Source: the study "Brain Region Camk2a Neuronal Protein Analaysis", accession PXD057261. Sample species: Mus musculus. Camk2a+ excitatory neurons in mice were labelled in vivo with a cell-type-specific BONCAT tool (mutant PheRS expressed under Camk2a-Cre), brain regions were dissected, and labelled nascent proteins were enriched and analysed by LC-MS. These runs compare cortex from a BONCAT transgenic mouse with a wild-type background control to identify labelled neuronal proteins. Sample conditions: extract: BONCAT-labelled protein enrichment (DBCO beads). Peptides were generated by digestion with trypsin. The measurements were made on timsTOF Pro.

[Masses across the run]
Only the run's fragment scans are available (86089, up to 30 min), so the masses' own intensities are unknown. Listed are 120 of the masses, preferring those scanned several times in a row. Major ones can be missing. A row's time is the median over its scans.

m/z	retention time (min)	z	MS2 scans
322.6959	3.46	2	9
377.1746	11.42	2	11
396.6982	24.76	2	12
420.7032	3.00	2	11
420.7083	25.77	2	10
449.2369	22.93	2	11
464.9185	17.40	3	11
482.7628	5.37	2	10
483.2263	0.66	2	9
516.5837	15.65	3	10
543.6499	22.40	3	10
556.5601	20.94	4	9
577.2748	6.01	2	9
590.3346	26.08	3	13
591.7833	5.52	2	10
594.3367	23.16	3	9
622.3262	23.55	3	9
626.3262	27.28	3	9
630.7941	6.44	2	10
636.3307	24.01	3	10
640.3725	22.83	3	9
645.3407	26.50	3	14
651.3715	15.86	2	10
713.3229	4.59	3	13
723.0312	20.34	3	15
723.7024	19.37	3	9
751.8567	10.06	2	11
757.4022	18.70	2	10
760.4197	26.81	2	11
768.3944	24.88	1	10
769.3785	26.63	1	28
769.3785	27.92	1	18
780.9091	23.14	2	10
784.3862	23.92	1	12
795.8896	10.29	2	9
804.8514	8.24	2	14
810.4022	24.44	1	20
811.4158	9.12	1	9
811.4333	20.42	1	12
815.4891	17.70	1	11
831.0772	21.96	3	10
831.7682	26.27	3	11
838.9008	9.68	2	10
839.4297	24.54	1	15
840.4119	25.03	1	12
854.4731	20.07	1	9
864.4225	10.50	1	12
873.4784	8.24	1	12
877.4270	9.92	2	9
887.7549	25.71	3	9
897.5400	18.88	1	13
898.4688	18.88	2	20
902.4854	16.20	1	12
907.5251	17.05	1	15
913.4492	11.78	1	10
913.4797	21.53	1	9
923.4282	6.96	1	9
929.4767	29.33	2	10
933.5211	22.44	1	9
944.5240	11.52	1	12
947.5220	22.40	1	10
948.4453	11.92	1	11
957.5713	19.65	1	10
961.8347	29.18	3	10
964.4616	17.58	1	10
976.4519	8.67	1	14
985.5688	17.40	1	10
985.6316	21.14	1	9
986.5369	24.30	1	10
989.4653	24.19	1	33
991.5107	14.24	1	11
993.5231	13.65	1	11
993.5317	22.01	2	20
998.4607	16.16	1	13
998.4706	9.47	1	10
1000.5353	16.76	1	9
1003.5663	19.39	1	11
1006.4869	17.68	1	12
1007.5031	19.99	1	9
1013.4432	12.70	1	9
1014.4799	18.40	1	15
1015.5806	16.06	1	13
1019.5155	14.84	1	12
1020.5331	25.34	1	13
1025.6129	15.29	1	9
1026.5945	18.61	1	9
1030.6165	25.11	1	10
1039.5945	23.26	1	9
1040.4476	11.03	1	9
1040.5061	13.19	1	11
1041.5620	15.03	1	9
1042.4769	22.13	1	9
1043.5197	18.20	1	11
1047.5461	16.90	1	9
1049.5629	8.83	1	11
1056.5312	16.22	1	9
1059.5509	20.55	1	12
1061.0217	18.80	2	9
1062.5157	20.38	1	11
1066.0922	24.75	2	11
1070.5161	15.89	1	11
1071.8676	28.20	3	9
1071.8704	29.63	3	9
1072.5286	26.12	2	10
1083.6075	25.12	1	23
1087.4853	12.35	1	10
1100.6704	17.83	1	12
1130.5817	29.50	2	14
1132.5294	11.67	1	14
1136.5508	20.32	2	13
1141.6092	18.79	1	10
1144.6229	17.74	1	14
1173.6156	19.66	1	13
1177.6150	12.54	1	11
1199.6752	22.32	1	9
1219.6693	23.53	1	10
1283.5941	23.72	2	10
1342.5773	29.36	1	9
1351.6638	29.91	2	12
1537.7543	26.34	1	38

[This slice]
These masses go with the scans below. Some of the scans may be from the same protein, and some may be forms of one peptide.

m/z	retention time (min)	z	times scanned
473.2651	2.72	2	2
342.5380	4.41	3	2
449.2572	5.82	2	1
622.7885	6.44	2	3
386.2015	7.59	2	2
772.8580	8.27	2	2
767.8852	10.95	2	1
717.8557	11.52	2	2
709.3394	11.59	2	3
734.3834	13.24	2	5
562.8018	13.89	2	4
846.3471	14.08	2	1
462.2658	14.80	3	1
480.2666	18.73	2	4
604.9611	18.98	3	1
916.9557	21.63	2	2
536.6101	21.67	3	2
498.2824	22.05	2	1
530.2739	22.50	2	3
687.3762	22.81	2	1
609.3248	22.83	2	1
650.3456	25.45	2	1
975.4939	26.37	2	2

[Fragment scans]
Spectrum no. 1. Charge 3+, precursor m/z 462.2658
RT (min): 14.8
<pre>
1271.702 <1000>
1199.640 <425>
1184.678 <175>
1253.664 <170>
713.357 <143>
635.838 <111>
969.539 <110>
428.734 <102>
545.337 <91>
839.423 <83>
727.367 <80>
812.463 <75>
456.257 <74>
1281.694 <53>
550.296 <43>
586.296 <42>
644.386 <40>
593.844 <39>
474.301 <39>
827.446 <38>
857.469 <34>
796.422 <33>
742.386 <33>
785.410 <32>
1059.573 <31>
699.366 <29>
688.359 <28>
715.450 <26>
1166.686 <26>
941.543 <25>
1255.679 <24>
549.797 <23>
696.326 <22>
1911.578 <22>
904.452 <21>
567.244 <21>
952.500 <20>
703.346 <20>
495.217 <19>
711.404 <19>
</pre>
Peptide: ISSRPEGIASIVR
Confidence: 99%
From: MKIAA0297 protein (Tecpr2, Q6ZQE1)
Matched peaks:
456.257 → b9(2+)
474.301 → y4
545.337 → y5
715.450 → y7
727.367 → b7
827.446 → y8-NH3
941.543 → y9
1166.686 → y11-H2O
1184.678 → y11
1271.702 → y12

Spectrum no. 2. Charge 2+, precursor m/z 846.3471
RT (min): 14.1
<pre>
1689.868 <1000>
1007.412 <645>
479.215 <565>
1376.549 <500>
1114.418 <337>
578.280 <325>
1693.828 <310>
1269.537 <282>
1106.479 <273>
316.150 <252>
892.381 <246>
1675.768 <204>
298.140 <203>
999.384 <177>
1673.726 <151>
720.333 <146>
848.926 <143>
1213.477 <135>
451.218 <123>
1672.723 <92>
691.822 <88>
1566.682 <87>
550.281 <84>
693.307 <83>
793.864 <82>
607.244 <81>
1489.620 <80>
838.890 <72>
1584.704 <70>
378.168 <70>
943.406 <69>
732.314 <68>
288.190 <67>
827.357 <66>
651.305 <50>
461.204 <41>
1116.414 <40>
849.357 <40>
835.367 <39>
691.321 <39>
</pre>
Peptide: DSLYVDGDC(cam)TM(diox)DIR
Confidence: 35%
From: Profilin-2 (Pfn2, Q9JJV2), if the peptide is right
Matched peaks:
298.140 → b3-H2O
316.150 → b3
378.168 → YVD internal
451.218 → a4
461.204 → b4-H2O
479.215 → b4
578.280 → b5
607.244 → y10(2+)
693.307 → b6
732.314 → b7-H2O
999.384 → y8
1114.418 → y9
1213.477 → y10
1376.549 → y11
1489.620 → y12

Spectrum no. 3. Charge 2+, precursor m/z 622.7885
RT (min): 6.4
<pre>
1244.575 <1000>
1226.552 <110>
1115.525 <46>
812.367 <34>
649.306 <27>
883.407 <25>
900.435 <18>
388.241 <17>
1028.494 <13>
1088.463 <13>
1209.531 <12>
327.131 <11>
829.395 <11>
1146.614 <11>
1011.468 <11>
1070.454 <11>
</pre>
Peptide: ESQAYYDGRR
Confidence: 99%
From: Major prion protein (Prnp, P04925)
Matched peaks:
327.131 → b3-H2O
388.241 → y3
649.306 → y5-NH3
812.367 → y6-NH3
829.395 → y6
883.407 → y7-NH3
900.435 → y7
1011.468 → y8-NH3
1028.494 → y8
1070.454 → b9
1115.525 → y9
1244.575 → prec

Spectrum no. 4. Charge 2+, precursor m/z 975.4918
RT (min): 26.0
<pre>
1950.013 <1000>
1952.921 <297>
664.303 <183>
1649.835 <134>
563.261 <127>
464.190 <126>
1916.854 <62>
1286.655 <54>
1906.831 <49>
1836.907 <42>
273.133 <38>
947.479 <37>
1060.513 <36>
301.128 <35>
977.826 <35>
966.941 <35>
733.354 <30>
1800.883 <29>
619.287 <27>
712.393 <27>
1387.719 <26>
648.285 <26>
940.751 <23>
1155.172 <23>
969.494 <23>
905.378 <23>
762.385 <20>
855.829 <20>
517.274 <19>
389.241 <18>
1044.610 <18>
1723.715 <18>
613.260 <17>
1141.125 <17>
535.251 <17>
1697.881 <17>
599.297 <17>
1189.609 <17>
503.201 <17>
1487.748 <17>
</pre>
Peptide: NWYVTPEITITDNDLR
Confidence: 99%
From: Apical junction component 1 homolog (Ajm1, A2AJA9)
Matched peaks:
273.133 → a2
301.128 → b2
464.190 → b3
517.274 → y4
563.261 → b4
664.303 → b5
733.354 → y6
947.479 → y8
1189.609 → y10
1286.655 → y11
1387.719 → y12
1649.835 → y14

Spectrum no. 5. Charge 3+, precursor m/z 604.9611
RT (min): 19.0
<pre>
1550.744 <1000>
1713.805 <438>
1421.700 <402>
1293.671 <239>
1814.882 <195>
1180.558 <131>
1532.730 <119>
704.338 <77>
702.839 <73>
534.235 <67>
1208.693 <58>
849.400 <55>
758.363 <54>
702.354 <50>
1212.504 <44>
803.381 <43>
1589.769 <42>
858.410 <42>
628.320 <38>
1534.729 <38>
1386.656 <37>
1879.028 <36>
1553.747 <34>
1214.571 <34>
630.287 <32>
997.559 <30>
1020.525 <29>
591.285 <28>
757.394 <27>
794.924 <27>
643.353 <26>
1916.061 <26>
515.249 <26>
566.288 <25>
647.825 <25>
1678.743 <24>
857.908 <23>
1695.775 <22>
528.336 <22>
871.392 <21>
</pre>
Peptide: VYEQLC(cam)EFVEANRR
Confidence: 90%
From: Apical junction component 1 homolog (Ajm1, A2AJA9)
Matched peaks:
628.320 → y5-NH3
702.354 → y11-H2O(2+)
702.839 → y11-NH3(2+)
1020.525 → y8
1180.558 → y9
1421.700 → y11
1532.730 → y12-H2O
1550.744 → y12
1713.805 → y13

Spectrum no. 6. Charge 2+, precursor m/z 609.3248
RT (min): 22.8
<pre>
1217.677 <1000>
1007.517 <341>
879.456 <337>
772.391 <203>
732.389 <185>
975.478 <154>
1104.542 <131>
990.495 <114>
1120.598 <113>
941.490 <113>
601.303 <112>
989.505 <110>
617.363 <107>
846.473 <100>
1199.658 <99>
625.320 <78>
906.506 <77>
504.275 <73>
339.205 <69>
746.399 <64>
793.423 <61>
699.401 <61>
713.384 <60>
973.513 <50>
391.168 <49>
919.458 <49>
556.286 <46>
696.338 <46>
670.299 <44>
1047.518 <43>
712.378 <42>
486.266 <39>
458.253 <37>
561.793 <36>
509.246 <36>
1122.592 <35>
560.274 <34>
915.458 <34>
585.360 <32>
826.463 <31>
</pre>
Peptide: PLQFDINSVGK
Confidence: 90%
From: UAP56-interacting factor (Fyttd1, Q91Z49)
Matched peaks:
339.205 → b3
486.266 → b4
504.275 → y5
601.303 → b5
617.363 → y6
732.389 → y7
879.456 → y8
915.458 → b8
989.505 → y9-H2O
990.495 → y9-NH3
1007.517 → y9
1120.598 → y10

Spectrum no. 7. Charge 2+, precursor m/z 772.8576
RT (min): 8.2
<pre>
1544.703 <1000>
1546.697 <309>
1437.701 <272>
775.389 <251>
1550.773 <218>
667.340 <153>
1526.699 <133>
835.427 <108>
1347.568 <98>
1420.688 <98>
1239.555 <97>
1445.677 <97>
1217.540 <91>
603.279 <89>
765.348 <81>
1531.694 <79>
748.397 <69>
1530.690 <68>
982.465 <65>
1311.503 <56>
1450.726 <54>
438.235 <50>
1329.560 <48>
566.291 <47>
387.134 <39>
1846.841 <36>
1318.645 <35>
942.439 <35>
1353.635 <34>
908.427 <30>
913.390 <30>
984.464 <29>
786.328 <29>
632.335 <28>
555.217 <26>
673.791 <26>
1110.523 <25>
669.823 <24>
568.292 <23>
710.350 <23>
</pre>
Peptide: VVEQM(diox)C(cam)VTQYQK
Confidence: 40%
From: Major prion protein (Prnp, P04925), if the peptide is right
Matched peaks:
438.235 → y3
566.291 → y4
667.340 → y5
673.791 → y10(2+)
748.397 → y6-H2O
908.427 → y7-H2O
1217.540 → y9
1329.560 → y10-NH3
1544.703 → prec

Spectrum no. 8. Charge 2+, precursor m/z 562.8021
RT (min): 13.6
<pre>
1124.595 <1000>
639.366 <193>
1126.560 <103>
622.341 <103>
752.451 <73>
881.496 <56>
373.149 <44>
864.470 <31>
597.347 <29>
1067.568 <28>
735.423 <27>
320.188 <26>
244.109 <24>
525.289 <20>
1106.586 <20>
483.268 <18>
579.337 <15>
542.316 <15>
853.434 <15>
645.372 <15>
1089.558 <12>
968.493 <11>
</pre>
Peptide: GWELPGGRPR
Confidence: 99%
From: Apical junction component 1 homolog (Ajm1, A2AJA9)
Matched peaks:
244.109 → b2
320.188 → y6(2+)
373.149 → b3
525.289 → y5-NH3
542.316 → y5
622.341 → y6-NH3
639.366 → y6
735.423 → y7-NH3
752.451 → y7
853.434 → b8
864.470 → y8-NH3
881.496 → y8
1067.568 → y9
1124.595 → prec

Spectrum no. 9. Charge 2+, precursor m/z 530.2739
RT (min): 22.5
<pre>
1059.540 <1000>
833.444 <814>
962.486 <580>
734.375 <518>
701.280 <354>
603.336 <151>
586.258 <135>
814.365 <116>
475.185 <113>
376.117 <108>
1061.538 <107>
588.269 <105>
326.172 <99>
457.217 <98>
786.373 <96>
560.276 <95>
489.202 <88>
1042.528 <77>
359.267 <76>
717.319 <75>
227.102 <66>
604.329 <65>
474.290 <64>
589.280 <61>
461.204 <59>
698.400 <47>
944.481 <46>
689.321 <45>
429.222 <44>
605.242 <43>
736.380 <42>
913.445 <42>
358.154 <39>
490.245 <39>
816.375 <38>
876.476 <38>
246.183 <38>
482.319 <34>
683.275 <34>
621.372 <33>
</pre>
Peptide: DMPLEEVVK
Confidence: 90%
From: Chloride channel protein ClC-Ka (Clcnka, Q9WUB7)
Matched peaks:
246.183 → y2
429.222 → a4
457.217 → b4
474.290 → y4
586.258 → b5
603.336 → y5
698.400 → y6-H2O
786.373 → a7
814.365 → b7
913.445 → b8
1059.540 → prec

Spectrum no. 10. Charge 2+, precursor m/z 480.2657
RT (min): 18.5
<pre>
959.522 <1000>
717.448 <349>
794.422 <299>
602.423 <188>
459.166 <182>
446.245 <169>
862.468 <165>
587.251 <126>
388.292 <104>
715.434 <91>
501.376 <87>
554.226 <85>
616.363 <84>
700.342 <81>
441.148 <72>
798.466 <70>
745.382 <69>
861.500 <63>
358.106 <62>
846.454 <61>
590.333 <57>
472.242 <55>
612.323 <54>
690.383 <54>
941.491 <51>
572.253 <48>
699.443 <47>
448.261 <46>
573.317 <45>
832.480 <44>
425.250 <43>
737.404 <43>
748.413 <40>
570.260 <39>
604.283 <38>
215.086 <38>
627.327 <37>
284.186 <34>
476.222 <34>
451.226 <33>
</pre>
Peptide: C(pyrocam)VDTILKK
Confidence: 75%
From: G-protein coupled receptor-associated protein LMBRD2 (Lmbrd2, Q8C561), if the peptide is right
Matched peaks:
215.086 → a2
358.106 → b3
388.292 → y3
441.148 → b4-H2O
501.376 → y4
554.226 → b5-H2O
602.423 → y5
699.443 → y6-H2O
717.448 → y6
959.522 → prec

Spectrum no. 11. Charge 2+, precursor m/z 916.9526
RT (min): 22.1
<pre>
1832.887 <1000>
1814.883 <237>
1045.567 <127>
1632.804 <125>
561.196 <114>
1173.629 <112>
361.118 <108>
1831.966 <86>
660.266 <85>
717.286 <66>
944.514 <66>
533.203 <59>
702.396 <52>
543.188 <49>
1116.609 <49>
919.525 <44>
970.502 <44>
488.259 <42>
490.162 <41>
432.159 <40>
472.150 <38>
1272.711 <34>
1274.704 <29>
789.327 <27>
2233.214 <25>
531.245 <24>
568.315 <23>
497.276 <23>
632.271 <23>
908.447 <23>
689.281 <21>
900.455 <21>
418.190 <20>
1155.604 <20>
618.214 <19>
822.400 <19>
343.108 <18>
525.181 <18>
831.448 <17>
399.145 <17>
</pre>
Peptide: EAC(cam)EAVGATLETLHFGK
Confidence: 99%
From: Mitogen-activated protein kinase kinase kinase 5 (Map3k5, O35099)
Matched peaks:
343.108 → b3-H2O
361.118 → b3
472.150 → b4-H2O
488.259 → y4
490.162 → b4
533.203 → a5
543.188 → b5-H2O
561.196 → b5
632.271 → a6
660.266 → b6
702.396 → y6
717.286 → b7
831.448 → y7
908.447 → prec-NH3(2+)
944.514 → y8
1045.567 → y9
1116.609 → y10
1155.604 → y11-H2O
1173.629 → y11
1272.711 → y12
1632.804 → y15
1832.887 → prec

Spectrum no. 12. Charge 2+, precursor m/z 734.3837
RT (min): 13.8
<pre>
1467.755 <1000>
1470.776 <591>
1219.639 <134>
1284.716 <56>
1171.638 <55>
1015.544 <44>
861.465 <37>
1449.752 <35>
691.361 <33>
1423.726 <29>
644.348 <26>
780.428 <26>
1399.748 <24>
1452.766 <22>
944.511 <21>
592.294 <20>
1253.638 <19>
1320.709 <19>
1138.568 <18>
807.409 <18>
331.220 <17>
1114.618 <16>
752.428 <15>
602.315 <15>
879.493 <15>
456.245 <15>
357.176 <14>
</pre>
Peptide: FTPTTIYPTDRR
Confidence: 90%
From: Apical junction component 1 homolog (Ajm1, A2AJA9)
Matched peaks:
331.220 → y2
644.348 → y5
807.409 → y6
1219.639 → y10
1467.755 → prec

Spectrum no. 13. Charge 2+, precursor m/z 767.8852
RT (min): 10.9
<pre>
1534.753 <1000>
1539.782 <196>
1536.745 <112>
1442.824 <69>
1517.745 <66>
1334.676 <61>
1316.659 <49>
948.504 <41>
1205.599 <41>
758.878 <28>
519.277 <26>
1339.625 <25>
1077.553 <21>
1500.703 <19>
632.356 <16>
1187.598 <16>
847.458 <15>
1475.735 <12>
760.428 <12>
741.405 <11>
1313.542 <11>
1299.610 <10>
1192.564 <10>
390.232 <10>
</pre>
Peptide: SLEQETSQLEKDK
Confidence: 90%
From: Girdin (Ccdc88a, Q5SNZ0)
Matched peaks:
390.232 → y3
519.277 → y4
632.356 → y5
758.878 → prec-H2O(2+)
760.428 → y6
847.458 → y7
948.504 → y8
1077.553 → y9
1187.598 → y10-H2O
1205.599 → y10
1316.659 → y11-H2O
1534.753 → prec

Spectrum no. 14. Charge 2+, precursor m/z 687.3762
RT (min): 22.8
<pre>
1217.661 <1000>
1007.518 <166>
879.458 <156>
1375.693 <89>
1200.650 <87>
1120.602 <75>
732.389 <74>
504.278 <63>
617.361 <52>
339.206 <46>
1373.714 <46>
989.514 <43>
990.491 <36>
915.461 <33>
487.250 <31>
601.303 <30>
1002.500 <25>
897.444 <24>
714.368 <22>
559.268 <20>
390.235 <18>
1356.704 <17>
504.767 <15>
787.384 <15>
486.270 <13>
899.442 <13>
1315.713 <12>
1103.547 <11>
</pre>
Against scan 6, the neutral mass is about 156.10 Da heavier. The peaks in common include scan 6's y5, y6, y7, y8, y9 and y10.
Peptide: GVPLQFDINSVGK
Confidence: 99%
From: UAP56-interacting factor (Fyttd1, Q91Z49)
Matched peaks:
339.206 → PLQ internal
390.235 → y4
486.270 → y5-H2O
487.250 → y5-NH3
504.278 → y5
601.303 → PLQFD internal
617.361 → y6
732.389 → y7
879.458 → y8
989.514 → y9-H2O
990.491 → y9-NH3
1007.518 → y9
1120.602 → y10
1217.661 → y11

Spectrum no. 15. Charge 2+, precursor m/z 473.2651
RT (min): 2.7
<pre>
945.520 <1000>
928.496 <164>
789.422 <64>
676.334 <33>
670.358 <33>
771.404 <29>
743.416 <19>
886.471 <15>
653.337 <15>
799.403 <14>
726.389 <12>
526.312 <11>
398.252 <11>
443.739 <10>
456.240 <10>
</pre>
Peptide: RLQQSGTR
Confidence: 90%
From: UAP56-interacting factor (Fyttd1, Q91Z49)
Matched peaks:
398.252 → b3
526.312 → b4
653.337 → b6-NH3
670.358 → b6
676.334 → y6
743.416 → a7
771.404 → b7
789.422 → y7
945.520 → prec

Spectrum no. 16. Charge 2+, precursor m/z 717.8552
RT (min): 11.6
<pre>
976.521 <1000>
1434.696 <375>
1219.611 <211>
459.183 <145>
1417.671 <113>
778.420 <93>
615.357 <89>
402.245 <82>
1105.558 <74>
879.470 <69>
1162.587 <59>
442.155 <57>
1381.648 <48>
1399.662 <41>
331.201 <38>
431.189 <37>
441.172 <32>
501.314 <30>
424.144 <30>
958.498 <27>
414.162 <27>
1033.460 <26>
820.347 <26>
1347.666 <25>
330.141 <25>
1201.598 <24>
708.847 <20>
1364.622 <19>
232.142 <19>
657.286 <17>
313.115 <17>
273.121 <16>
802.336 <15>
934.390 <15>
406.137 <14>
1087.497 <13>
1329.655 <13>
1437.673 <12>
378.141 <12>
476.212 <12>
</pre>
Peptide: SQGGEPTYNVAVGR
Confidence: 99%
From: Profilin-2 (Pfn2, Q9JJV2)
Matched peaks:
232.142 → y2
273.121 → b3
313.115 → b4-NH3
330.141 → b4
402.245 → y4
431.189 → a5
441.172 → b5-H2O
442.155 → b5-NH3
459.183 → b5
476.212 → PTYN internal
501.314 → y5
615.357 → y6
657.286 → b7
708.847 → prec-H2O(2+)
778.420 → y7
802.336 → b8-H2O
820.347 → b8
879.470 → y8
934.390 → b9
976.521 → y9
1033.460 → b10
1105.558 → y10
1162.587 → y11
1201.598 → y12-H2O
1219.611 → y12
1329.655 → y13-H2O
1347.666 → y13
1434.696 → prec

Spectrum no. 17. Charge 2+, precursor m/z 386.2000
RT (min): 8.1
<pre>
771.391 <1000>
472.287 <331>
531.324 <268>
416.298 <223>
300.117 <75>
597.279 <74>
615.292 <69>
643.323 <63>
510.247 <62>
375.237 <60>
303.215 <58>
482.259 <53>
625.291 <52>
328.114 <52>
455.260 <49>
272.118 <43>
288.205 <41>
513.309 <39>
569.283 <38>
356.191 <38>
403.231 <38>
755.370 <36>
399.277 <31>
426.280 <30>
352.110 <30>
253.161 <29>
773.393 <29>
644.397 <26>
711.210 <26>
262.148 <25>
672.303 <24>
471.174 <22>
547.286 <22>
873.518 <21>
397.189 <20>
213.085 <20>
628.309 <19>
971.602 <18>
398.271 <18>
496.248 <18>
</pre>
Peptide: (fo)-SPSLPSR
Confidence: 70%
Alternatives: DPGVLDR, 5%
More than one sequence is compatible with the scan.
From: CAP-Gly domain-containing linker protein 4 (Clip4, Q8CI96) (or a close relative), if the peptide is right
Matched peaks for the first candidate:
213.085 → b2
262.148 → y2
272.118 → a3
300.117 → b3
455.260 → y4-NH3
472.287 → y4
482.259 → a5
510.247 → b5
569.283 → a6
597.279 → b6
771.391 → prec

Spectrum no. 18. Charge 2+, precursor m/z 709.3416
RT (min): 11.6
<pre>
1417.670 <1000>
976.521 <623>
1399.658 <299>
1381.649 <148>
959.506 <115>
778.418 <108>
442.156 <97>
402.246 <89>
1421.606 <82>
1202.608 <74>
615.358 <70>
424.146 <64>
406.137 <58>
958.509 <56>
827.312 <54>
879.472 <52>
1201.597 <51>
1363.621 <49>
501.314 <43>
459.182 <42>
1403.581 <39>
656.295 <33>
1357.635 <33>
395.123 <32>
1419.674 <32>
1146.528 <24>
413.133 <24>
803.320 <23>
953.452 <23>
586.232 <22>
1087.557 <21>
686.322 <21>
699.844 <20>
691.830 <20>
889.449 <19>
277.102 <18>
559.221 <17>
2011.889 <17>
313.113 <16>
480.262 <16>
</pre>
Against scan 16, the neutral mass is about 17.03 Da lighter. The peaks in common include scan 16's y4, y5, y6, y7, y8 and y9. Moved by the same mass: scan 16's b4 to 313.113, b5 to 442.156, b8 to 803.320.
Peptide: SQ(-nh3)GGEPTYNVAVGR
Confidence: 75%
From: Profilin-2 (Pfn2, Q9JJV2), if the peptide is right
Matched peaks:
313.113 → b4
402.246 → y4
424.146 → b5-H2O
442.156 → b5
501.314 → y5
615.358 → y6
778.418 → y7
803.320 → b8
879.472 → y8
958.509 → y9-H2O
976.521 → y9
1087.557 → y10-H2O
1201.597 → y12-H2O
1202.608 → y12-H2O+i
1417.670 → prec

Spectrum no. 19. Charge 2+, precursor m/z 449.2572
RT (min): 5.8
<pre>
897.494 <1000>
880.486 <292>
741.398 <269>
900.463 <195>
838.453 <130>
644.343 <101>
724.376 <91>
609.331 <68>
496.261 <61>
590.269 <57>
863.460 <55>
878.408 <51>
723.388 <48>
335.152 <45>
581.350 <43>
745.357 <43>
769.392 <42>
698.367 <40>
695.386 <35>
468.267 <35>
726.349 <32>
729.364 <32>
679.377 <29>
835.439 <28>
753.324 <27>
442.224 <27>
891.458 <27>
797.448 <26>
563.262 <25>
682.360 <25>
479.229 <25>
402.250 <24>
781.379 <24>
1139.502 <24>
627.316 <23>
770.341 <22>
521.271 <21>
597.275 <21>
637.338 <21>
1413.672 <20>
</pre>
Peptide: RPNQLNR
Confidence: 99%
From: UAP56-interacting factor (Fyttd1, Q91Z49)
Matched peaks:
468.267 → a4
496.261 → b4
627.316 → y5-NH3
644.343 → y5
723.388 → b6
724.376 → y6-NH3
741.398 → y6
897.494 → prec

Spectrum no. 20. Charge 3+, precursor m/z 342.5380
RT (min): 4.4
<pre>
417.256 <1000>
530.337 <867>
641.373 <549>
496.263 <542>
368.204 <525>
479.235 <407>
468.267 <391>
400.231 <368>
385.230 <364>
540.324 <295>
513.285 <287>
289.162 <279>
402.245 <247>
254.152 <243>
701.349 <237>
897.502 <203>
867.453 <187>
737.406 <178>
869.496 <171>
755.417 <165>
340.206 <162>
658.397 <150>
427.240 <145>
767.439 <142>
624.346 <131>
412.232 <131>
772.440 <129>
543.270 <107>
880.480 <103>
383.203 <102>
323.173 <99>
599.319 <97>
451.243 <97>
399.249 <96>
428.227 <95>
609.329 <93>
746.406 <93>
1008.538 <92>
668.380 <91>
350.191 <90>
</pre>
Against scan 19, this peptide measures about 128.09 Da heavier. Shared peaks include scan 19's b4. Shifted by that mass: scan 19's y5 to 772.440 (y6 here), y6 to 869.496 (y7 here).
Peptide: RPNQLNRK
Confidence: 99%
From: UAP56-interacting factor (Fyttd1, Q91Z49)
Matched peaks:
340.206 → a3
350.191 → b3-H2O
368.204 → b3
400.231 → y3-NH3
417.256 → y3
468.267 → a4
479.235 → b4-NH3
496.263 → b4
530.337 → y4
641.373 → y5-NH3
658.397 → y5
755.417 → y6-NH3
772.440 → y6
869.496 → y7

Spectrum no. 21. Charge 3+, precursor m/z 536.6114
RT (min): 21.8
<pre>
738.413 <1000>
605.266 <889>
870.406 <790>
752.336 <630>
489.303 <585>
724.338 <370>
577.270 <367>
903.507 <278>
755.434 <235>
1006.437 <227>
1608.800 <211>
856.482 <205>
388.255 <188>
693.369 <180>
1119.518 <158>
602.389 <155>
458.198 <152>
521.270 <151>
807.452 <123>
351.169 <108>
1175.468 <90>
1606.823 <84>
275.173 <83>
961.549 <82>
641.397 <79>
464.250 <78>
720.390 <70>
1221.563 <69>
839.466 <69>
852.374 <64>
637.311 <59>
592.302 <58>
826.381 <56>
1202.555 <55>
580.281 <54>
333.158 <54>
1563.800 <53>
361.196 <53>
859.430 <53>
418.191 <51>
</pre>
Peptide: DREGFFT(-h2o)NGLTLGAK
Confidence: 30%
From: Profilin-2 (Pfn2, Q9JJV2), if the peptide is right
Matched peaks:
275.173 → y3
388.255 → y4
418.191 → b7(2+)
458.198 → b4
489.303 → y5
577.270 → a5
602.389 → y6
605.266 → b5
641.397 → y7-H2O
724.338 → a6
752.336 → b6
755.434 → y8-H2O
839.466 → y9-NH3
856.482 → y9
1006.437 → b9
1119.518 → b10
1202.555 → b11-H2O

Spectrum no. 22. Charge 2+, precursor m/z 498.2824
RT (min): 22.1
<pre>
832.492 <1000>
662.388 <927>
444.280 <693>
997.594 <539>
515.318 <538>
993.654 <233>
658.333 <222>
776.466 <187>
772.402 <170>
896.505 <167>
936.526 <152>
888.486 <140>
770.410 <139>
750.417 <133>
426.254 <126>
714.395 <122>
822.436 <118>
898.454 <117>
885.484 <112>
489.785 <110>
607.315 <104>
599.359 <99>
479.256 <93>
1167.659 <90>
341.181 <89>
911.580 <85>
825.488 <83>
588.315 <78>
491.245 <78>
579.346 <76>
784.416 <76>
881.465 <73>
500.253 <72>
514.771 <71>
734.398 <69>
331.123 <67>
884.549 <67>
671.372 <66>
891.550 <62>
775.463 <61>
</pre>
Peptide: YGIFAPLSK
Confidence: 99%
From: CAP-Gly domain-containing linker protein 4 (Clip4, Q8CI96)
Matched peaks:
444.280 → y4
515.318 → y5
662.388 → y6
775.463 → y7
832.492 → y8

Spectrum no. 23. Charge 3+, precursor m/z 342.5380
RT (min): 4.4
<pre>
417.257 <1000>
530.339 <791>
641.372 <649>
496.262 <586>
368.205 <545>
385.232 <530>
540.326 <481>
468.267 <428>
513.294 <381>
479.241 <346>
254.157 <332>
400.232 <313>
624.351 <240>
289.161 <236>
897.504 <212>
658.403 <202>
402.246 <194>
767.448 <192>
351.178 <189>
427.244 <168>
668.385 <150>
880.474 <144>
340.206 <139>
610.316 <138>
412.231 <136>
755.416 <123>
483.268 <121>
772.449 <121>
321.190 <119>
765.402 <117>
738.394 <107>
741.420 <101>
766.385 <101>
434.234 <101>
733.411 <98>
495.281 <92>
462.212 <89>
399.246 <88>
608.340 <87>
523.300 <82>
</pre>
Same precursor as scan 20 and at about the same time. Recurring here: that scan's b3, b4, y3, y4, y5 and y6.
Peptide: RPNQLNRK
Confidence: 99%
From: UAP56-interacting factor (Fyttd1, Q91Z49)
Matched peaks:
254.157 → b2
321.190 → y5-NH3(2+)
340.206 → a3
351.178 → b3-NH3
368.205 → b3
399.246 → y3-H2O
400.232 → y3-NH3
417.257 → y3
468.267 → a4
479.241 → b4-NH3
496.262 → b4
530.339 → y4
641.372 → y5-NH3
658.403 → y5
755.416 → y6-NH3
772.449 → y6

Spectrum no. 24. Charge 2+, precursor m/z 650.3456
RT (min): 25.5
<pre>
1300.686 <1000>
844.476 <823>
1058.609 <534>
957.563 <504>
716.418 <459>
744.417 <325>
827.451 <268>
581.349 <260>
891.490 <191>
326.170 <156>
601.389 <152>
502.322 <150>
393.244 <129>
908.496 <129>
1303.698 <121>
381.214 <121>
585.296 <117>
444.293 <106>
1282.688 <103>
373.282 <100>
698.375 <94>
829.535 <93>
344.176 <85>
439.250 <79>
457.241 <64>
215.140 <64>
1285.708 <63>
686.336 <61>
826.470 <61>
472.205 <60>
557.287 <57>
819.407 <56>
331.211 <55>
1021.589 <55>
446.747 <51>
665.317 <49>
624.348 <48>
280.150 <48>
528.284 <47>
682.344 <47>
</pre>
Peptide: (pyro)-QPSLFYHLGVR
Confidence: 90%
From: Mitogen-activated protein kinase kinase kinase 5 (Map3k5, O35099) (or a close relative)
Matched peaks:
331.211 → y3
444.293 → y4
581.349 → y5
744.417 → y6
891.490 → y7
Further peaks fit a co-eluting peptide: ELTLQDVELLK (2+), giving y3 373.282, y4 502.322, y5 601.389, y6 716.418, y7 844.476, y8 957.563, y9 1058.609

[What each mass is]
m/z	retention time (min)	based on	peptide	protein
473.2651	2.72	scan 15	RLQQSGTR	Fyttd1
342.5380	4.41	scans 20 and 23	RPNQLNRK	Fyttd1
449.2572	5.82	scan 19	RPNQLNR	Fyttd1
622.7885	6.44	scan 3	ESQAYYDGRR	Prnp
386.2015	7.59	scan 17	(fo)-SPSLPSR (uncertain)	Clip4 (or a close relative), if the peptide is right
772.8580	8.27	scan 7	VVEQM(diox)C(cam)VTQYQK (only a guess)	Prnp, if the peptide is right
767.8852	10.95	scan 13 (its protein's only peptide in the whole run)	SLEQETSQLEKDK	Ccdc88a (rests on one peptide)
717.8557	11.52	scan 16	SQGGEPTYNVAVGR	Pfn2
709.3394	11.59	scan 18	SQ(-nh3)GGEPTYNVAVGR (uncertain)	Pfn2, if the peptide is right
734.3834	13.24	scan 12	FTPTTIYPTDRR	Ajm1
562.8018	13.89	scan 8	GWELPGGRPR	Ajm1
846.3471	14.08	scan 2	DSLYVDGDC(cam)TM(diox)DIR (only a guess)	Pfn2, if the peptide is right
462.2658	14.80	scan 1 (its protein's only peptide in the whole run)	ISSRPEGIASIVR	Tecpr2 (rests on one peptide)
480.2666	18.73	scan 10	C(pyrocam)VDTILKK (uncertain)	Lmbrd2, if the peptide is right
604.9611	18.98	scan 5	VYEQLC(cam)EFVEANRR	Ajm1
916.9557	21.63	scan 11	EAC(cam)EAVGATLETLHFGK	Map3k5
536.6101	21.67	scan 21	DREGFFT(-h2o)NGLTLGAK (only a guess)	Pfn2, if the peptide is right
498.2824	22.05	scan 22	YGIFAPLSK	Clip4
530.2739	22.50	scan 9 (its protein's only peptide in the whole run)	DMPLEEVVK	Clcnka (rests on one peptide)
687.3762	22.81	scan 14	GVPLQFDINSVGK	Fyttd1
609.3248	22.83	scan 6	PLQFDINSVGK	Fyttd1
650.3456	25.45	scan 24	(pyro)-QPSLFYHLGVR	Map3k5 (or a close relative)
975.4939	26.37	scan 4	NWYVTPEITITDNDLR	Ajm1

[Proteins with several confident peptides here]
- Scans 4, 5, 8 and 12: 4 peptides of Apical junction component 1 homolog (Ajm1, A2AJA9). These scans cover residues 526-541, 550-559 and 918-943 of its 974 residues.
- Scans 6, 14, 15, 19, 20 and 23: 5 peptides of UAP56-interacting factor (Fyttd1, Q91Z49). These scans cover residues 56-63, 158-165 and 272-284 of its 317 residues.
- Scans 11 and 24: 2 peptides of Mitogen-activated protein kinase kinase kinase 5 (Map3k5, O35099). These scans cover residues 125-141 and 169-179 of its 1380 residues. 1 of the peptides could also come from a close relative.